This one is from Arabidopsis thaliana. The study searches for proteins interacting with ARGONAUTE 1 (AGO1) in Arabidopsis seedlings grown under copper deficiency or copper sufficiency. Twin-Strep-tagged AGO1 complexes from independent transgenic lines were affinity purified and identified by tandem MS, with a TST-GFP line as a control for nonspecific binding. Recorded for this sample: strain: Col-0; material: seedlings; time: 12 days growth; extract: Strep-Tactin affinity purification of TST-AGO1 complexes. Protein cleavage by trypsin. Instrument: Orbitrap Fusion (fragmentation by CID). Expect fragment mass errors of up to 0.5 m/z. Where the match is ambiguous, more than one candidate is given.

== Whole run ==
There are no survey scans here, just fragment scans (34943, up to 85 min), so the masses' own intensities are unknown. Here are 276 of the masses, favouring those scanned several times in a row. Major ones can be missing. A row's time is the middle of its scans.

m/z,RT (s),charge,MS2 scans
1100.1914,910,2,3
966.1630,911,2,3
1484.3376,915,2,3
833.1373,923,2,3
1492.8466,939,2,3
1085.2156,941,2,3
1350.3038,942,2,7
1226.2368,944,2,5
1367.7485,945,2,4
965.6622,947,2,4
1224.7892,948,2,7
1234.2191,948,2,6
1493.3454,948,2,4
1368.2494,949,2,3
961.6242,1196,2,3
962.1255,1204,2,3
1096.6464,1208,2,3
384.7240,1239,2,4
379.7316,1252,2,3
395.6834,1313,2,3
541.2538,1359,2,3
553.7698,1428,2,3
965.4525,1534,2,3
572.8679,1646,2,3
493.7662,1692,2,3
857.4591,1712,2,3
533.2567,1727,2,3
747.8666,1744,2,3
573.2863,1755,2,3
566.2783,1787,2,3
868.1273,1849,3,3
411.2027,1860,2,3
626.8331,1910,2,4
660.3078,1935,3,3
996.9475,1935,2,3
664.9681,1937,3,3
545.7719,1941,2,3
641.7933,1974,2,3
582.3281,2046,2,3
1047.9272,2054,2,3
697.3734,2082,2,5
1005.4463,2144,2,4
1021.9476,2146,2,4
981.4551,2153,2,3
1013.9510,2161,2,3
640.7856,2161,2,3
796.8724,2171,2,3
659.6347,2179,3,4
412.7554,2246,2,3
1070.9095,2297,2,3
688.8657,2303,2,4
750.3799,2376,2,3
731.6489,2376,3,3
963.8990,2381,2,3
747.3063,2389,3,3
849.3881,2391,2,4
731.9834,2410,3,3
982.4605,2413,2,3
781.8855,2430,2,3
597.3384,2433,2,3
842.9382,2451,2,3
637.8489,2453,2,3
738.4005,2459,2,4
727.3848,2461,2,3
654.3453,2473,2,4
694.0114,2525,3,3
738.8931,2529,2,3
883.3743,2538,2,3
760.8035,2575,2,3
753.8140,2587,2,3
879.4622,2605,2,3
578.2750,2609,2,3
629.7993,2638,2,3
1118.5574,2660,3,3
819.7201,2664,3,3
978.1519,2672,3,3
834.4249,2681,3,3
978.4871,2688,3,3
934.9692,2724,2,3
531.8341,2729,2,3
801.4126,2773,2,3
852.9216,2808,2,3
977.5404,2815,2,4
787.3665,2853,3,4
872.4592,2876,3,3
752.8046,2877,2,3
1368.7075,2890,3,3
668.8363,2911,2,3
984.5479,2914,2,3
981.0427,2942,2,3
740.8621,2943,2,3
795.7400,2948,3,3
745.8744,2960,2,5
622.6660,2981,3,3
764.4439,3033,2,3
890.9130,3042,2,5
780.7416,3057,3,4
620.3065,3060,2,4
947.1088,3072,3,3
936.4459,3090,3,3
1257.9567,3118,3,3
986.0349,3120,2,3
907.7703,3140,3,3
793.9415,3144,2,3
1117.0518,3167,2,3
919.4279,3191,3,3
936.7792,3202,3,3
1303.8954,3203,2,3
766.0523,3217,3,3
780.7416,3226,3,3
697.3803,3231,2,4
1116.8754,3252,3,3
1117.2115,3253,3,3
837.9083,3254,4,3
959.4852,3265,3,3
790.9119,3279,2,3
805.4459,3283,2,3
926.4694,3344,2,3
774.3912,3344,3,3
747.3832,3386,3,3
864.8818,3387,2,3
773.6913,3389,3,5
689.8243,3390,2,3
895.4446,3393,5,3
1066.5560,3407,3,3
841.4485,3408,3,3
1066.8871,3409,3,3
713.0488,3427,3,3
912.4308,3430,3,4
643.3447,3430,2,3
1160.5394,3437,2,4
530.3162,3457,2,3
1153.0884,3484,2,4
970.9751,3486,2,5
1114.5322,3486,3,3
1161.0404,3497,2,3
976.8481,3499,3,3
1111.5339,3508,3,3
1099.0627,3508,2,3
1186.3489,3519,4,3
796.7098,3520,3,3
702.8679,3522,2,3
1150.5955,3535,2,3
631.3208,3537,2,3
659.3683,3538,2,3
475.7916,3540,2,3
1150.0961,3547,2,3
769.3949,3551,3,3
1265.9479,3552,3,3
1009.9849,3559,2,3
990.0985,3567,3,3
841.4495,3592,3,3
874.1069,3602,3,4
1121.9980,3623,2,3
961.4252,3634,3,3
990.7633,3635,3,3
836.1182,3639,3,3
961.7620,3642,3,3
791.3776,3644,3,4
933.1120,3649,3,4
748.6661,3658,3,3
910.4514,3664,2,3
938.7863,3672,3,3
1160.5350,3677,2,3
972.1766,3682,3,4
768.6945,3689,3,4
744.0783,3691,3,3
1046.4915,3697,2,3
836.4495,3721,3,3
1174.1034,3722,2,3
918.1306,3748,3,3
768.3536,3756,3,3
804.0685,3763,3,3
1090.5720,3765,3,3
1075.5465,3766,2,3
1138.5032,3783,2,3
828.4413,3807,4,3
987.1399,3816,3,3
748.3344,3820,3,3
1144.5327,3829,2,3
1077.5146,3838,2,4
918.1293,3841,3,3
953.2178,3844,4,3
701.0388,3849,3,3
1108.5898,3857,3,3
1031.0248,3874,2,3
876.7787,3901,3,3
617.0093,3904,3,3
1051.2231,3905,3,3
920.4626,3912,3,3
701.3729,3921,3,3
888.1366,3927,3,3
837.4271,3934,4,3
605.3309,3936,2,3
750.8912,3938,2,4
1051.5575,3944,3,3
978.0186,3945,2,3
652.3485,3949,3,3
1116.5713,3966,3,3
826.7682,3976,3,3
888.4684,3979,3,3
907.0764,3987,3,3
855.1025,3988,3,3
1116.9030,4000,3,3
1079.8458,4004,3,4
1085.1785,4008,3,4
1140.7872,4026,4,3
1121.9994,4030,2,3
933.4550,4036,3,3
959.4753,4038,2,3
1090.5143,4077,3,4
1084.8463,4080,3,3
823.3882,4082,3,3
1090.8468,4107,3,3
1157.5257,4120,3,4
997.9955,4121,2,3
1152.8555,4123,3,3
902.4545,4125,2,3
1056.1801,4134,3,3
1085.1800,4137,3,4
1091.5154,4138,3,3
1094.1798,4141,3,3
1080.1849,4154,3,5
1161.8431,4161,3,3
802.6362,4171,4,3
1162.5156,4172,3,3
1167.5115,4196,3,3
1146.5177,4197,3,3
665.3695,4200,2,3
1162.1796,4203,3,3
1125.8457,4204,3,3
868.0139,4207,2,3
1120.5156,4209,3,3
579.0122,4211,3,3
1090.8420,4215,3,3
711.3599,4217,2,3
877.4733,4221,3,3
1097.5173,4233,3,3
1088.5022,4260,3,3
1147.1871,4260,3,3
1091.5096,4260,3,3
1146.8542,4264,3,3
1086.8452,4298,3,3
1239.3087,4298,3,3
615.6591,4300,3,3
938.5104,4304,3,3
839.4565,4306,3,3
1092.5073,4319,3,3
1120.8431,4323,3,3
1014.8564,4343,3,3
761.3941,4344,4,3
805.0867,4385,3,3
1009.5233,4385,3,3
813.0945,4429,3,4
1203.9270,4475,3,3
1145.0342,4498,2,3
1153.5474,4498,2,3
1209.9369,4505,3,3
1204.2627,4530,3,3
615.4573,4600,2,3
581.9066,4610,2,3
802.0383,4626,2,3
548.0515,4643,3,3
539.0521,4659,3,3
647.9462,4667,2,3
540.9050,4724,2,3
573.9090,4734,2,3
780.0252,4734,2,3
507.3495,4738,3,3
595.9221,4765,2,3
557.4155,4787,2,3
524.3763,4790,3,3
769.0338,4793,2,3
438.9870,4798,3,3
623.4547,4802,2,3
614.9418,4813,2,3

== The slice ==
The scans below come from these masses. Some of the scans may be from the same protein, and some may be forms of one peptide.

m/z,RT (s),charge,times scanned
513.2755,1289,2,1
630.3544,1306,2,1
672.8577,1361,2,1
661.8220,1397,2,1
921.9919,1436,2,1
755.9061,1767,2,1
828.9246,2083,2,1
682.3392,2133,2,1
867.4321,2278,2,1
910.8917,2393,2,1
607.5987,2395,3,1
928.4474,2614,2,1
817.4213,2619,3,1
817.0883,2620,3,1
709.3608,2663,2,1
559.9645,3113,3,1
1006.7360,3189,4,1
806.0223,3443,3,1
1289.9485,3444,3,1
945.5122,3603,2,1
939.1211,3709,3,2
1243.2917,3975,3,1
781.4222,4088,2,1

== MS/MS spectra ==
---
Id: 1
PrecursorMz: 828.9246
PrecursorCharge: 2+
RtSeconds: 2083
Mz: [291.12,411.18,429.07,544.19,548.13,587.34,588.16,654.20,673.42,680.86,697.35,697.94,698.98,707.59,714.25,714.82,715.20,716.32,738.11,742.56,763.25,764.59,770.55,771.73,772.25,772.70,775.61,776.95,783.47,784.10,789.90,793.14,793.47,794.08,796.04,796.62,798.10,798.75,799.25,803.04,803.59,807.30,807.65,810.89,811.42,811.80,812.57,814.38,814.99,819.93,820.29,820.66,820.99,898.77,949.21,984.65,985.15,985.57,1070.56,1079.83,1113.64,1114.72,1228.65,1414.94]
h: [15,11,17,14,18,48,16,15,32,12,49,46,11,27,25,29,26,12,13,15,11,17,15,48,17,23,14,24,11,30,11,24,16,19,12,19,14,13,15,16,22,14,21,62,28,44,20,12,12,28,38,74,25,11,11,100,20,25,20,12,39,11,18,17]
Best match: NKWDEPGKDGEIIR
Conf.: 99%
Runners-up: -
Protein: Protein ESSENTIAL FOR POTEXVIRUS ACCUMULATION 1 (EXA1, Q9FMM3)
Peak annotations:
b3-H2O: 411.18
b3: 429.07
b4: 544.19
y5: 587.34
y5+i: 588.16
b5: 673.42
b6: 770.55
y13(2+): 771.73
precursor-H2O(2+): 820.29
y9: 984.65
b9: 1070.56
y10: 1113.64
y10+i: 1114.72
y11: 1228.65
y12: 1414.94

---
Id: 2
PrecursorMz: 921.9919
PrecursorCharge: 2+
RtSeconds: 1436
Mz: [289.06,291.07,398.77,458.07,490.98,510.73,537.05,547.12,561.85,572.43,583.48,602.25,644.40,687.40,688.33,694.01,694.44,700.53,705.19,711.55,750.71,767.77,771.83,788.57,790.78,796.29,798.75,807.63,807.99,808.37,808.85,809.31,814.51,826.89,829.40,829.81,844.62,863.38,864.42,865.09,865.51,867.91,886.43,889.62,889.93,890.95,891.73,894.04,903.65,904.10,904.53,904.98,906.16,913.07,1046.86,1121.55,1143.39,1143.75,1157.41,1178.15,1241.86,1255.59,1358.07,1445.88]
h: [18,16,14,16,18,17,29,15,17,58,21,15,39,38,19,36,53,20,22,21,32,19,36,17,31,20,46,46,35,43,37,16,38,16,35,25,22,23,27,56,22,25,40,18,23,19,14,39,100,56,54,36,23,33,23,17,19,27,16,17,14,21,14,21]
Best match: GKIVSSGAPQTSKDGPTGR
Conf.: 90%
Runners-up: -
Protein: Protein ESSENTIAL FOR POTEXVIRUS ACCUMULATION 1 (EXA1, Q9FMM3)
Peak annotations:
b6: 572.43
y6: 602.25
b8: 700.53
y17(2+): 829.40
precursor-H2O(2+): 913.07
y11: 1143.75
b13: 1241.86
y15: 1445.88

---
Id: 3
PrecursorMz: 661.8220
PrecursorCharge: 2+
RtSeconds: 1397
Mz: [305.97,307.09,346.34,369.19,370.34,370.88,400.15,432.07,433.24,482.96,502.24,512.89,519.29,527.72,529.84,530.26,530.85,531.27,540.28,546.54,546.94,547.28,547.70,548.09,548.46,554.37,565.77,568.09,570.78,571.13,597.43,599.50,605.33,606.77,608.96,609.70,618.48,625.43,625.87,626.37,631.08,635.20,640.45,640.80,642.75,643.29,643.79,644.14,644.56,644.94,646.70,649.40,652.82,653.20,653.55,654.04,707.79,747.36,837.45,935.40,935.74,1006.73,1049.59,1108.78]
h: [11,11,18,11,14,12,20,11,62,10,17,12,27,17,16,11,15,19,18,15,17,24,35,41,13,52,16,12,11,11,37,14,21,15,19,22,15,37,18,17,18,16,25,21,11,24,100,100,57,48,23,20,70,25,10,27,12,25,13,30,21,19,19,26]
Best match: NTTASTSNISGGGR
Conf.: 99%
Runners-up: -
Protein: Probable transcriptional regulator SLK1 (SLK1, Q0WVM7) (or a close relative)
Peak annotations:
y4: 346.34
y5: 433.24
y12(2+): 554.37
y7-NH3: 643.29
precursor-H2O(2+): 652.82
y8: 747.36
y10: 935.40

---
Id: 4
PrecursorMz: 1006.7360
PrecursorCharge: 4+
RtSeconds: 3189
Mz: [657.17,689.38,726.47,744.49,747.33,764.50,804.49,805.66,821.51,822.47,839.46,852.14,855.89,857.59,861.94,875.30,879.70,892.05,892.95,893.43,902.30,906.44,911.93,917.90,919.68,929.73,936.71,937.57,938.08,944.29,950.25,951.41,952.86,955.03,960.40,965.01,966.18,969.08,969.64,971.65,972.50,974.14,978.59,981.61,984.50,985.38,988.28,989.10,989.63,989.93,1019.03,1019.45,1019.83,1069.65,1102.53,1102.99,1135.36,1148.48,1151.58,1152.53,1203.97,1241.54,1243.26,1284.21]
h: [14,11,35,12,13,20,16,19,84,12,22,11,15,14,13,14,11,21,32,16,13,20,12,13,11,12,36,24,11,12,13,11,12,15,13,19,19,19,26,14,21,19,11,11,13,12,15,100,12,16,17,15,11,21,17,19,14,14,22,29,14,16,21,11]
Best match: APETQYQHPEIQADLVTSSGSQLSGSDGFGPSYISGR[+0.9840]R
Conf.: 30%
Runners-up: APETQYQHPEIQADLVTSSGSQ[+0.9840]LSGSDGFGPSYISGRR 5%; anything else 65%
Too few site-determining ions to place the modification firmly.
Protein: Protein BLISTER (BLI, Q9LIQ9), if the peptide is right
Peak annotations (first sequence):
y7-H2O: 821.51
y7-H2O+i: 822.47
y7: 839.46
y17(2+): 892.95
y8 or y18(2+): 936.71
y19(2+): 965.01
y22(2+): 1102.53

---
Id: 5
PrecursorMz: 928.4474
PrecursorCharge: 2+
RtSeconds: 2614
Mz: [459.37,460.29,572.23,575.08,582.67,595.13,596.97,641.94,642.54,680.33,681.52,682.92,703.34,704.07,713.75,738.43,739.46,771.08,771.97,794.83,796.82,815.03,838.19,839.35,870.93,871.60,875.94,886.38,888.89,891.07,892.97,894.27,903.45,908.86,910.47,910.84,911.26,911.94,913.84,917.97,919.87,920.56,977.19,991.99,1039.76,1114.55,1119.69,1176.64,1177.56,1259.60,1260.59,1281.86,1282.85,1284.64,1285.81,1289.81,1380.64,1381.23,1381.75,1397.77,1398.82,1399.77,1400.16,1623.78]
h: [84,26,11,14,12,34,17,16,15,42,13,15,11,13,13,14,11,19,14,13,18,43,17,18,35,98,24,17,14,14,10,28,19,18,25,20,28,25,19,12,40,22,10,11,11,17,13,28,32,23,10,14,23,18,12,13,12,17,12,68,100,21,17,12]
Best match: DSINHLGGNNMMLPQSK
Conf.: 99%
Runners-up: -
Protein: Protein ESSENTIAL FOR POTEXVIRUS ACCUMULATION 1 (EXA1, Q9FMM3)
Peak annotations:
y4: 459.37
y4+i: 460.29
y5: 572.23
b6: 680.33
b6+i: 681.52
y6: 703.34
y14(2+): 771.08
y16(2+): 870.93
precursor-H2O(2+): 919.87
y10: 1119.69
y11: 1176.64
b12: 1284.64
b12+i: 1285.81
y12: 1289.81
b13-NH3: 1380.64
b13: 1397.77

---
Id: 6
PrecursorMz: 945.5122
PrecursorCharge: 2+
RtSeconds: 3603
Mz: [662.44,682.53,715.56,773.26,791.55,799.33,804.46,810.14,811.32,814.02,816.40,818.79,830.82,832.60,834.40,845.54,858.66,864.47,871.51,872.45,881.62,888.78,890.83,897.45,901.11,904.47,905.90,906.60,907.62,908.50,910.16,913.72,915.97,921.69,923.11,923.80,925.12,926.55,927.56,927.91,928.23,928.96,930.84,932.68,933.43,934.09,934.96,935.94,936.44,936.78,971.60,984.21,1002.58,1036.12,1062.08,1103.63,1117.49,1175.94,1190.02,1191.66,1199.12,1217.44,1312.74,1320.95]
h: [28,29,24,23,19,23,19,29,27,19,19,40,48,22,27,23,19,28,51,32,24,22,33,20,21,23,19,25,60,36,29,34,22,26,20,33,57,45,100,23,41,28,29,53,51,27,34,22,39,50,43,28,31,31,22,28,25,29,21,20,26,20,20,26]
Best match: EAKEYGLIDGVIMNPLK
Conf.: 90%
Runners-up: -
Protein: ATP-dependent Clp protease proteolytic subunit 5, chloroplastic (CLPP5, Q9S834)
Peak annotations:
y6: 715.56
b7-H2O: 773.26
b7: 791.55
y15(2+): 845.54
y8: 871.51
y8+i: 872.45
b8: 904.47
precursor-H2O(2+): 936.78

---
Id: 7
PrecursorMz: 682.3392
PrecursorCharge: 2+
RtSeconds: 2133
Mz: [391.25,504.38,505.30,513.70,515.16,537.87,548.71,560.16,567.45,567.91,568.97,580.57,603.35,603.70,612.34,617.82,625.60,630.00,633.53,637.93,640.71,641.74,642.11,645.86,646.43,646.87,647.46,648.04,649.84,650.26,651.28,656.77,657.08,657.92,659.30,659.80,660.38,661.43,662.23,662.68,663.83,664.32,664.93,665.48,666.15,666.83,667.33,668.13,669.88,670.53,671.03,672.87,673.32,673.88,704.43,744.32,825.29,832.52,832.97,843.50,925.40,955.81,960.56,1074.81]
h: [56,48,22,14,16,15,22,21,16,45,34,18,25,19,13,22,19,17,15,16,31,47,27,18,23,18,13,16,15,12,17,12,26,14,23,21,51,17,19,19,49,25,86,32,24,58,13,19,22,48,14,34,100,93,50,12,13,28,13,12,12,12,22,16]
Best match: TGMNQQTVLSER
Conf.: 99%
Runners-up: -
Protein: Nuclear pore complex protein NUP214 (NUP214, F4I1T7)
Peak annotations:
y3: 391.25
y4: 504.38
y4+i: 505.30
b5-NH3: 515.16
y9(2+): 537.87
y5 or y10(2+): 603.35
b6: 660.38
b6+i: 661.43
precursor-H2O(2+): 673.32
y6: 704.43
b7-NH3: 744.32
y7: 832.52
y8: 960.56

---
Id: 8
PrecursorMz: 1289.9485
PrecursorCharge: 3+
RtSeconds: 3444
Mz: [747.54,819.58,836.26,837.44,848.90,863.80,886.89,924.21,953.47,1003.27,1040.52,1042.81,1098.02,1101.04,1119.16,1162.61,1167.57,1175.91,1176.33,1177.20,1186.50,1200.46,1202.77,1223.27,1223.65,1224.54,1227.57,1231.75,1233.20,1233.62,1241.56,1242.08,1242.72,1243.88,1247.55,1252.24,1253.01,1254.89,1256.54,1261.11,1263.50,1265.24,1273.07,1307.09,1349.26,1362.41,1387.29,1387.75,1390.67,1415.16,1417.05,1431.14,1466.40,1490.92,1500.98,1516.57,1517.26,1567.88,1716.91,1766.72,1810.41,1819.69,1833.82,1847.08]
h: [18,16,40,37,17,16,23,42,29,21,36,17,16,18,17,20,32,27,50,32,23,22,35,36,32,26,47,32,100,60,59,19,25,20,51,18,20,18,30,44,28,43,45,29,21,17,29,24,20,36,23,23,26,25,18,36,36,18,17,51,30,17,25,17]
Best match: APETQYQHPEIQADLVTSSGSQLSGSDGFGPSYISGR picked at isotope +1
Conf.: 55%
Runners-up: anything else 45%
Protein: Protein BLISTER (BLI, Q9LIQ9), if the peptide is right
Peak annotations:
b13(2+): 747.54
y8: 836.26
y18(2+): 886.89
y10: 1040.52
y25(2+): 1223.27
y35(3+): 1233.62
b23(2+): 1241.56
b29(2+): 1516.57
b36(2+): 1847.08

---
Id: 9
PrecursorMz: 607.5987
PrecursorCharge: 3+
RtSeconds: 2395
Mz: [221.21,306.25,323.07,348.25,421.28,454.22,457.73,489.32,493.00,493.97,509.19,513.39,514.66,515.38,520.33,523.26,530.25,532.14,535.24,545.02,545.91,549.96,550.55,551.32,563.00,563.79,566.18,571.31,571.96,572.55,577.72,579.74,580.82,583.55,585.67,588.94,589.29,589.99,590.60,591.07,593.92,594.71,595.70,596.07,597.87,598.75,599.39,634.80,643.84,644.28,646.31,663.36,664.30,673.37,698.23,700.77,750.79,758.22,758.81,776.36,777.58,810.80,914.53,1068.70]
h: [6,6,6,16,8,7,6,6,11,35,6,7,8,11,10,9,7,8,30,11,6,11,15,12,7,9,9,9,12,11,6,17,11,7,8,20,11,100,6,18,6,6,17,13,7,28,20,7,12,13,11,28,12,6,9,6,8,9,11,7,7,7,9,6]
Best match: VHSGMGETDMLQNDMR
Conf.: 90%
Runners-up: -
Protein: Protein ESSENTIAL FOR POTEXVIRUS ACCUMULATION 1 (EXA1, Q9FMM3)
Peak annotations:
y3: 421.28
y7(2+): 454.22
b9(2+): 457.73
b10(2+): 523.26
y4: 535.24
b11(2+): 579.74
b12-H2O(2+): 634.80
b12(2+): 643.84
y5-NH3 or y11-H2O(2+): 646.31
y5: 663.36
y5+i: 664.30
b7: 698.23
b13(2+): 700.77
b14(2+): 758.81
y6: 776.36
b9: 914.53

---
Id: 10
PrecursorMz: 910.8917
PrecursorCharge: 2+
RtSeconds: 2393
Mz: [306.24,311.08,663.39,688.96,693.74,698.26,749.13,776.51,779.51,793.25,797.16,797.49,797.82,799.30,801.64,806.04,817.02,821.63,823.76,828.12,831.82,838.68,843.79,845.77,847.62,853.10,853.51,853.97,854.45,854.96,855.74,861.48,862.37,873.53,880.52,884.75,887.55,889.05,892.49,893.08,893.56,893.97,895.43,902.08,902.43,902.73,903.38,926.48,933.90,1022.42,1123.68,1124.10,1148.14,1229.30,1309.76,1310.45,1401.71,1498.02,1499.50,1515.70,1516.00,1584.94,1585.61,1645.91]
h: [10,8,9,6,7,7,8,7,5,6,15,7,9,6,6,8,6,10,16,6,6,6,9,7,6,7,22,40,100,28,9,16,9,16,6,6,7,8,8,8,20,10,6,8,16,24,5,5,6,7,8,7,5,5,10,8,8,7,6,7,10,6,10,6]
The same neutral mass as scan 9, in a different charge state and at about the same time. The peaks in common include that scan's b7, y5 and y6.
Best match: VHSGMGETDMLQNDMR
Conf.: 99%
Runners-up: -
Protein: Protein ESSENTIAL FOR POTEXVIRUS ACCUMULATION 1 (EXA1, Q9FMM3)
Peak annotations:
y2 or b3-H2O: 306.24
y5: 663.39
b7: 698.26
y6: 776.51
y14(2+): 793.25
y15(2+): 861.48
precursor-H2O(2+): 902.08
y8: 1022.42
y9: 1123.68
y11: 1309.76
b14: 1516.00
y14: 1584.94

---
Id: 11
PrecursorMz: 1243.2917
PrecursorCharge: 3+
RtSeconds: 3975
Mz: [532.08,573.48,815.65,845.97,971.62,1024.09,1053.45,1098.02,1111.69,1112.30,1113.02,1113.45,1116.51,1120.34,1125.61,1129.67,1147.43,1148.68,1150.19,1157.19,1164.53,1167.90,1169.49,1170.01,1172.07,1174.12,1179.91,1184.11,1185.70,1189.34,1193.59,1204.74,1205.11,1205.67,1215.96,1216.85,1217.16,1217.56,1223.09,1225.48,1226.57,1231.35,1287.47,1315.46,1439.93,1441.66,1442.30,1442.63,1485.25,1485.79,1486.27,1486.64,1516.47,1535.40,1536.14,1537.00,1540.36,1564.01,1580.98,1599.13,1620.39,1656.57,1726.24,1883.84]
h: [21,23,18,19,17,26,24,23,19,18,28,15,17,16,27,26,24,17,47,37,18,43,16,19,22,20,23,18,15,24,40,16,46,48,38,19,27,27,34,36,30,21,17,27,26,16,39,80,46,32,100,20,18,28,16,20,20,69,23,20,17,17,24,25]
Best match: C[+71.0371]LEDAGVSPEEVNYINAHATSTLAGDLAEINAIKK
Conf.: 35%
Runners-up: anything else 65%
Protein: 3-oxoacyl-[acyl-carrier-protein] synthase I, chloroplastic (KAS1, P52410), if the peptide is right
Peak annotations:
b4: 532.08
y5: 573.48
y7: 815.65
y22-H2O(2+): 1148.68
y23-H2O(2+): 1205.67
y27(2+): 1441.66
y28(2+): 1485.25
y31(2+): 1599.13
y32(2+): 1656.57

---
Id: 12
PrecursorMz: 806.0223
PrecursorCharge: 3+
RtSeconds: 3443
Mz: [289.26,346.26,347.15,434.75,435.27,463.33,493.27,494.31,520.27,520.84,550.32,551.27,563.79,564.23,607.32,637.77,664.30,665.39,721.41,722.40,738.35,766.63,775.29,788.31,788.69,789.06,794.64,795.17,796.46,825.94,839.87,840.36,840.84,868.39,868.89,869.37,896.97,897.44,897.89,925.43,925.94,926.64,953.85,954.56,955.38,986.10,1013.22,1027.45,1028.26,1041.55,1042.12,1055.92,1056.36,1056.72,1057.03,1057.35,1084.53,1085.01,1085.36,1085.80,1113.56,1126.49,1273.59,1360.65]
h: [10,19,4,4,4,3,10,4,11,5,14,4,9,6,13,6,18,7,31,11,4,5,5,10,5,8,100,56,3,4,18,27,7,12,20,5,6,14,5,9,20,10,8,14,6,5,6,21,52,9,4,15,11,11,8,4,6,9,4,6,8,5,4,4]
Best match: not identified

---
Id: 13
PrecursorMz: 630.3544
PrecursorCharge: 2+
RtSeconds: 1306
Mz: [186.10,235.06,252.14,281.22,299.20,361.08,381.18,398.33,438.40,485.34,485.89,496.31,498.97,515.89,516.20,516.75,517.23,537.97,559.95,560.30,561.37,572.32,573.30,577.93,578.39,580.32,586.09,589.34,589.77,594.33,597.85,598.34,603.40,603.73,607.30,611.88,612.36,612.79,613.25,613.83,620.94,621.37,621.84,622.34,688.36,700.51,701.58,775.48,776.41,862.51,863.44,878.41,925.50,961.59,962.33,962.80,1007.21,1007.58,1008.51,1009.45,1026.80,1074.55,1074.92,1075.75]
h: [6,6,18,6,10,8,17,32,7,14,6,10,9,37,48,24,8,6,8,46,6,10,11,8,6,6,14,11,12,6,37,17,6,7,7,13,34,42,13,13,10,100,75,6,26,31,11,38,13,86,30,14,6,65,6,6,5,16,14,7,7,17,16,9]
Compared with scan 2, the neutral mass is about 583.27 Da lighter. Recurring here: scan 2's b6 and b8. Moved by the same mass, divided by the ion's charge: scan 2's y11 to 560.30 (y5 here), y15 to 862.51 (y9 here), y17(2+) to 537.97 (y11(2+) here).
Best match: GKIVSSGAPQTSK
Conf.: 99%
Runners-up: -
Protein: Protein ESSENTIAL FOR POTEXVIRUS ACCUMULATION 1 (EXA1, Q9FMM3)
Peak annotations:
b2: 186.10
b3-H2O: 281.22
b3: 299.20
b4-NH3: 381.18
b4: 398.33
b5: 485.34
y11(2+): 537.97
y5: 560.30
y5+i: 561.37
b6: 572.32
precursor-H2O(2+): 621.37
y7: 688.36
b8: 700.51
b8+i: 701.58
y8: 775.48
y8+i: 776.41
y9: 862.51
y9+i: 863.44
b10: 925.50
y10: 961.59
b11: 1026.80
y11: 1074.55

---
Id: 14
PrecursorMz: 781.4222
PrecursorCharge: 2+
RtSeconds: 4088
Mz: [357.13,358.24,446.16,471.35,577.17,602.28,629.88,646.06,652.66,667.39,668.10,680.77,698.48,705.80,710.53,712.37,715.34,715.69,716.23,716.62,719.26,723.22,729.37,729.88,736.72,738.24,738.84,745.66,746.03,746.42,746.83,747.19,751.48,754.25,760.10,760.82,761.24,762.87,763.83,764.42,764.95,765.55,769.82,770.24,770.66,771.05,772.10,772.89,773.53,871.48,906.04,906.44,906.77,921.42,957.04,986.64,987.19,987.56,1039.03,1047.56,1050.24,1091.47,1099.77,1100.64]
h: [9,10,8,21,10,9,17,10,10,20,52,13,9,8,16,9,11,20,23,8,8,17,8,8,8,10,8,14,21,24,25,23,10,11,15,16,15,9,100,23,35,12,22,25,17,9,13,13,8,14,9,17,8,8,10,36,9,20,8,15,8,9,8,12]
Best match: EYGLIDGVIMNPLK
Conf.: 90%
Runners-up: -
Protein: ATP-dependent Clp protease proteolytic subunit 5, chloroplastic (CLPP5, Q9S834)
Peak annotations:
y3: 357.13
y4: 471.35
y5: 602.28
y6-NH3: 698.48
y6: 715.69
y8: 871.48
y9: 986.64
b10: 1091.47
y10: 1099.77

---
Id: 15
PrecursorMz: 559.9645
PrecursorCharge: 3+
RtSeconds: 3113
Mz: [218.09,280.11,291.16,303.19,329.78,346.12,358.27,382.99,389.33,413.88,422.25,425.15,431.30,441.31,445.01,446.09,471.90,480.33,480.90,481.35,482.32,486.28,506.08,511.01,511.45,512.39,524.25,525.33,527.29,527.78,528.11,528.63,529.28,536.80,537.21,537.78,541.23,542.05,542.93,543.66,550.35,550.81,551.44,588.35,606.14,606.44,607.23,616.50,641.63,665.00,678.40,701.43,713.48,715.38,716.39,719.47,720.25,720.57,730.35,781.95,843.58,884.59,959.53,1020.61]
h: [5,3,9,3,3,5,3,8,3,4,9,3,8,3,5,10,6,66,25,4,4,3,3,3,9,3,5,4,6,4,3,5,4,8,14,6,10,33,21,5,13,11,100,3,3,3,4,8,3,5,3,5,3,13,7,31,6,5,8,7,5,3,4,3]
Best match: TFQTQIPFGVQQQR
Conf.: 99%
Runners-up: -
Protein: Protein ESSENTIAL FOR POTEXVIRUS ACCUMULATION 1 (EXA1, Q9FMM3)
Peak annotations:
y2: 303.19
y3: 431.30
y8(2+): 480.33
y9(2+): 537.21
y4-H2O: 541.23
b10-H2O(2+): 551.44
b5-H2O: 588.35
b5: 606.44
b6-H2O: 701.43
y6: 715.38
y6+i: 716.39
b6: 719.47
y8: 959.53
b9: 1020.61

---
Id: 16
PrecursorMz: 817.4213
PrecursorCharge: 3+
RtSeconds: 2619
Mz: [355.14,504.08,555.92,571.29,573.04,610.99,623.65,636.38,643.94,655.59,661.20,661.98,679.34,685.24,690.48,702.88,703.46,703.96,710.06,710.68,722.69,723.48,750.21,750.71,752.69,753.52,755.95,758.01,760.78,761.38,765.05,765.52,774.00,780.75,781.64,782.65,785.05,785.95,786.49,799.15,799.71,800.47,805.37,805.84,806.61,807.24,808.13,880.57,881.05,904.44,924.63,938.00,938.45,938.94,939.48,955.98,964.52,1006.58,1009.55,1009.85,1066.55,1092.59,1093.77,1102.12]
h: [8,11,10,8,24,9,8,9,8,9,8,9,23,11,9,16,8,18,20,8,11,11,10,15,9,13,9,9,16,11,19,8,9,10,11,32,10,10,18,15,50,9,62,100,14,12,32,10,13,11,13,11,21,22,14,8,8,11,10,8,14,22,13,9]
Best match: KPEAQ[+0.9840]SSSILSTQSTVDSVANATK
Conf.: 40%
Runners-up: KPEAQSSSILSTQSTVDSVANATK picked at isotope +1 30%; KPEAQSSSILSTQ[+0.9840]STVDSVANATK 10%; anything else 20%
Protein: Nuclear pore complex protein NUP214 (NUP214, F4I1T7), if the peptide is right
Peak annotations (first sequence):
b3: 355.14
y12(2+): 610.99
y13(2+): 661.20
y7: 690.48
b14(2+): 723.48
y15(2+): 761.38
b15(2+): 774.00
y8: 805.37
b17(2+): 881.05
y9: 904.44
b18(2+): 924.63
b20(2+): 1009.55
b21(2+): 1066.55
y11: 1092.59
y11+i: 1093.77
b22(2+): 1102.12

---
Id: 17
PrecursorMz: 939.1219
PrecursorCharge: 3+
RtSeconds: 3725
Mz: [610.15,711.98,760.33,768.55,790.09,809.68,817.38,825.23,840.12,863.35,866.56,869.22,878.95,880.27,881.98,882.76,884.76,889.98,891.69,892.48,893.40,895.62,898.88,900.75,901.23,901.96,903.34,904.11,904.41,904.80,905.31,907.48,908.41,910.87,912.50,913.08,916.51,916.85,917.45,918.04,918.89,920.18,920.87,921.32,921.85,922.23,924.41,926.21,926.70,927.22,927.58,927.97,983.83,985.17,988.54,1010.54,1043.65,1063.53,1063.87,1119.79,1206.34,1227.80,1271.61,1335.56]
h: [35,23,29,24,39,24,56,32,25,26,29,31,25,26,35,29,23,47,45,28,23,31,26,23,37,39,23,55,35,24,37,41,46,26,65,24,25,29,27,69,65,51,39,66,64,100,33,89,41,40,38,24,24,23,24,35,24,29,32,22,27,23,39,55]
Best match: SGPYGQIFRPDNFVFGQSGAGNNWAK picked at isotope +1
Conf.: 75%
Runners-up: anything else 25%
Protein: Tubulin beta-7 chain (TUBB7, P29515) (or a close relative), if the peptide is right
Peak annotations:
y7: 760.33
b14(2+): 790.09
y8: 817.38
b15(2+): 863.35
y9: 904.41
y17(2+): 904.80
b9-H2O: 988.54
b20(2+): 1063.87
b23(2+): 1206.34
y13 or y24(2+): 1335.56

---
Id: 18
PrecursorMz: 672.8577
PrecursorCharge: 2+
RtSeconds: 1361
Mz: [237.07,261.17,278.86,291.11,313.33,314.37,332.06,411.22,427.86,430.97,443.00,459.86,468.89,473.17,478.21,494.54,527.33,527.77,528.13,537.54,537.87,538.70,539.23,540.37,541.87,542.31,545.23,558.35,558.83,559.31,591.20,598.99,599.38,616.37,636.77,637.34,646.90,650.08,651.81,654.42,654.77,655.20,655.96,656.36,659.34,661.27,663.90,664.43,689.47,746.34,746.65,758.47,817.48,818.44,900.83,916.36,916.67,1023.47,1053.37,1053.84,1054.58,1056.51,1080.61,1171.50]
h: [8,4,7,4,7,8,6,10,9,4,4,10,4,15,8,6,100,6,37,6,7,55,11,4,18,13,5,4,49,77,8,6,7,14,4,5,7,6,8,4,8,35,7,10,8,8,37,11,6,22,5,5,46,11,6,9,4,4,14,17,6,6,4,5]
Best match: YKHVAGTVAENR
Conf.: 99%
Runners-up: -
Protein: Protein ESSENTIAL FOR POTEXVIRUS ACCUMULATION 1 (EXA1, Q9FMM3)
Peak annotations:
b3-H2O: 411.22
y10(2+): 527.33
y11(2+): 591.20
b5: 599.38
precursor-H2O(2+): 663.90
y6: 689.47
y7: 746.34
y8: 817.48
y8+i: 818.44
y9: 916.36
y10: 1053.37
b10: 1056.51

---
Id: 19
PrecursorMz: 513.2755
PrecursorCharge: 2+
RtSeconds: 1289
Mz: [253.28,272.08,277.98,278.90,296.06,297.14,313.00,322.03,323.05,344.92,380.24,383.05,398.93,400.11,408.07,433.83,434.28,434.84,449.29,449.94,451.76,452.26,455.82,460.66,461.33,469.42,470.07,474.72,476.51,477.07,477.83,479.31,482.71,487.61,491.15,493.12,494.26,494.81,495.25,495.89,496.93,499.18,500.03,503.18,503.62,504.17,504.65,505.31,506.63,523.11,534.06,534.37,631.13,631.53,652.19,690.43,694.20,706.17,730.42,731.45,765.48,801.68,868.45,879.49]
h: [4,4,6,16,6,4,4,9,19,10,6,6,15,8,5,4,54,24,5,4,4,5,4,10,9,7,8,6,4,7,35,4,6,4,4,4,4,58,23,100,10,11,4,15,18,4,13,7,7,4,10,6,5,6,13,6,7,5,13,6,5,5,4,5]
Best match: SAHVQELNK
Conf.: 99%
Runners-up: -
Protein: Protein BLISTER (BLI, Q9LIQ9)
Peak annotations:
b3: 296.06
y7(2+): 434.28
a5: 495.25
y4: 503.18
b5-H2O: 505.31
b5: 523.11
b6: 652.19
y6: 730.42
y6+i: 731.45
b7: 765.48
b8: 879.49

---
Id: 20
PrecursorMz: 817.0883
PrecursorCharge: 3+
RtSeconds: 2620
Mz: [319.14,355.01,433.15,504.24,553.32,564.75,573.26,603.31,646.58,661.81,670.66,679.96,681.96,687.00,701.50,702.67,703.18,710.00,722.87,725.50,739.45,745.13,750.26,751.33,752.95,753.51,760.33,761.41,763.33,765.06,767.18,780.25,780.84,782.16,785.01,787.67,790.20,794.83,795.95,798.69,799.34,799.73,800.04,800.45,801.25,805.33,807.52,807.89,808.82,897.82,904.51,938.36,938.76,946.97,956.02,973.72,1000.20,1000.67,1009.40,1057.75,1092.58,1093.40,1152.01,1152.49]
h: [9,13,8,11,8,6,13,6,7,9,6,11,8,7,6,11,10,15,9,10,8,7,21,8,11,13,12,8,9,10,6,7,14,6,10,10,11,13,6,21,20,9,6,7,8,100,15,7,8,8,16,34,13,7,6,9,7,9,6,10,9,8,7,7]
Best match: KPEAQSSSILSTQSTVDSVANATK
Conf.: 99%
Runners-up: -
Protein: Nuclear pore complex protein NUP214 (NUP214, F4I1T7)
Peak annotations:
y3: 319.14
b3: 355.01
y4: 433.15
y5: 504.24
b11(2+): 564.75
y6: 603.31
y13(2+): 661.81
b14(2+): 722.87
y8: 805.33
y9: 904.51
b19(2+): 973.72
y11: 1092.58
y11+i: 1093.40

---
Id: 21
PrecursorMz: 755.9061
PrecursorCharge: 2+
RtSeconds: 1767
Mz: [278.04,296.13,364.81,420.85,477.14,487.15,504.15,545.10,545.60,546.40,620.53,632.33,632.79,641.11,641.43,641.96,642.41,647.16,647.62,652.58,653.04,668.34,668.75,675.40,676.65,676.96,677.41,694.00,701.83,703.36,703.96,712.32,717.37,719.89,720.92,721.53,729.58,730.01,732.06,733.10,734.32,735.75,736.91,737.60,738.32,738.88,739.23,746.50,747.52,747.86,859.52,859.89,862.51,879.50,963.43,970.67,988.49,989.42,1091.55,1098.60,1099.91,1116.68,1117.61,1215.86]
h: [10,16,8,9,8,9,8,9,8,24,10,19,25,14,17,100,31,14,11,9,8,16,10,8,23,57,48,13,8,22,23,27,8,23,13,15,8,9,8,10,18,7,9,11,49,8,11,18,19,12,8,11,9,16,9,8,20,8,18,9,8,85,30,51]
Relative to scan 19, the neutral mass is about 485.26 Da heavier. Recurring here: scan 19's b3 and b8. Moved by the same mass, divided by the ion's charge: scan 19's y4 to 988.49 (y8 here), y6 to 1215.86 (y10 here), y7(2+) to 676.96 (y11(2+) here).
Best match: SAHVQELNKELSR
Conf.: 99%
Runners-up: -
Protein: Protein BLISTER (BLI, Q9LIQ9)
Peak annotations:
b3: 296.13
y6-H2O(2+): 364.81
y4: 504.15
y5: 632.33
y11(2+): 676.96
y6-NH3: 729.58
y6: 746.50
y7: 859.52
b8-NH3: 862.51
b8: 879.50
y8-H2O: 970.67
y8: 988.49
y8+i: 989.42
y9: 1116.68
y9+i: 1117.61
y10: 1215.86

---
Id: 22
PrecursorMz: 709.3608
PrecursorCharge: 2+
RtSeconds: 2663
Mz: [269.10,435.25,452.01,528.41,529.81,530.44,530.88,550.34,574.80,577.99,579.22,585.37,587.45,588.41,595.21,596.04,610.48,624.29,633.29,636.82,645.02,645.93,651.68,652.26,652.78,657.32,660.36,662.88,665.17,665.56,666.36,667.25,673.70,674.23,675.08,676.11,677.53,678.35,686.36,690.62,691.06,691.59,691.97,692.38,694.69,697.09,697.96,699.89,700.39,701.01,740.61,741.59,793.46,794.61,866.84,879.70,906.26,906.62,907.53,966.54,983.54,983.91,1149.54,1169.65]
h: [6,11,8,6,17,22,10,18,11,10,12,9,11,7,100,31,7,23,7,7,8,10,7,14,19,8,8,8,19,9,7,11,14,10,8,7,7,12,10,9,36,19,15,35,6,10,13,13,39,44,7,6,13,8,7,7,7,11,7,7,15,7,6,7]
Best match: GLVNQLKDDMER
Conf.: 98%
Runners-up: -
Protein: Protein BLISTER (BLI, Q9LIQ9)
Peak annotations:
y3: 435.25
y4: 550.34
y9(2+): 574.80
y10(2+): 624.29
y5: 665.17
precursor-H2O(2+): 700.39
y6: 793.46
y6+i: 794.61
y7: 906.62
y7+i: 907.53
b9-NH3: 966.54
b9: 983.54

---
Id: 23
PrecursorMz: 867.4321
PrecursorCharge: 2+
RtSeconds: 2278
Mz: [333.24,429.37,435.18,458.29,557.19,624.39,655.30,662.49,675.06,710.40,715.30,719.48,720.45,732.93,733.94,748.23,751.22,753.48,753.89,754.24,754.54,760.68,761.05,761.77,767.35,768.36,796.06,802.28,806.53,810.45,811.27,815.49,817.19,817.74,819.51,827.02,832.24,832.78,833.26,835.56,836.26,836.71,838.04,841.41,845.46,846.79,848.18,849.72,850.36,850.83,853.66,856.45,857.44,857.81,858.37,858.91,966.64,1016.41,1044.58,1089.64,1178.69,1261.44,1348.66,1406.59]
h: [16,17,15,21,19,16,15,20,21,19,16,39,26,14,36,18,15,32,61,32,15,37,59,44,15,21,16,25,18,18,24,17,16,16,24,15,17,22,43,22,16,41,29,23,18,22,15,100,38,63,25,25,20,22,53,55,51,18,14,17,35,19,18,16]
Best match: TLTASDTSTHGGFSVPR
Conf.: 90%
Runners-up: -
Protein: Auxin response factor 8 (ARF8, Q9FGV1) (or a close relative)
Peak annotations:
y4: 458.29
y6: 662.49
y7: 719.48
y15(2+): 760.68
y16(2+): 817.19
y8: 856.45
precursor-H2O(2+): 858.91
y10: 1044.58

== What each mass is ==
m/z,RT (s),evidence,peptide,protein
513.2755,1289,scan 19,SAHVQELNK,BLI
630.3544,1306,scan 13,GKIVSSGAPQTSK,EXA1
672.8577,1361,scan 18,YKHVAGTVAENR,EXA1
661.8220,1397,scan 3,NTTASTSNISGGGR,SLK1 (or a close relative)
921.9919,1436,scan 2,GKIVSSGAPQTSKDGPTGR,EXA1
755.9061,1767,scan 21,SAHVQELNKELSR,BLI
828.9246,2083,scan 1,NKWDEPGKDGEIIR,EXA1
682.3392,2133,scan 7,TGMNQQTVLSER,NUP214
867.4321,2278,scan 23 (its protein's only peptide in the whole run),TLTASDTSTHGGFSVPR,ARF8 (or a close relative) (rests on one peptide)
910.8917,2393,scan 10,VHSGMGETDMLQNDMR,EXA1
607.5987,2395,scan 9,VHSGMGETDMLQNDMR,EXA1
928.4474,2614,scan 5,DSINHLGGNNMMLPQSK,EXA1
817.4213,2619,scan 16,KPEAQ[+0.9840]SSSILSTQSTVDSVANATK (only a guess),"NUP214, if the peptide is right"
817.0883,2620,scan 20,KPEAQSSSILSTQSTVDSVANATK,NUP214
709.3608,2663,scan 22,GLVNQLKDDMER,BLI
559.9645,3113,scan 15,TFQTQIPFGVQQQR,EXA1
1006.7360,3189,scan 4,APETQYQHPEIQADLVTSSGSQLSGSDGFGPSYISGR[+0.9840]R (only a guess),"BLI, if the peptide is right"
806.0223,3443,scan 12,unknown,-
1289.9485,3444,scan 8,APETQYQHPEIQADLVTSSGSQLSGSDGFGPSYISGR picked at isotope +1 (uncertain),"BLI, if the peptide is right"
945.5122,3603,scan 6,EAKEYGLIDGVIMNPLK,CLPP5
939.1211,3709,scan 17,SGPYGQIFRPDNFVFGQSGAGNNWAK picked at isotope +1 (uncertain),"TUBB7 (or a close relative), if the peptide is right"
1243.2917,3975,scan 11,C[+71.0371]LEDAGVSPEEVNYINAHATSTLAGDLAEINAIKK (only a guess),"KAS1, if the peptide is right"
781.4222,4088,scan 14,EYGLIDGVIMNPLK,CLPP5

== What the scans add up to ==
- Scans 1, 2, 5, 9, 10, 13, 15 and 18: 7 peptides of Protein ESSENTIAL FOR POTEXVIRUS ACCUMULATION 1 (EXA1, Q9FMM3). These scans cover residues 187-200, 356-374, 493-509, 636-663 and 791-804 of its 1714 residues.
- Scans 6 and 14: 2 peptides of ATP-dependent Clp protease proteolytic subunit 5, chloroplastic (CLPP5, Q9S834). These scans cover residues 274-290 of its 298 residues.
- Scans 7 and 20: 2 peptides of Nuclear pore complex protein NUP214 (NUP214, F4I1T7). These scans cover residues 1030-1041 and 1428-1451 of its 1819 residues. Scan 16 may belong here too.
- Scans 19, 21 and 22: 3 peptides of Protein BLISTER (BLI, Q9LIQ9). These scans cover residues 406-417 and 630-642 of its 714 residues. Scans 4 and 8 may belong here too.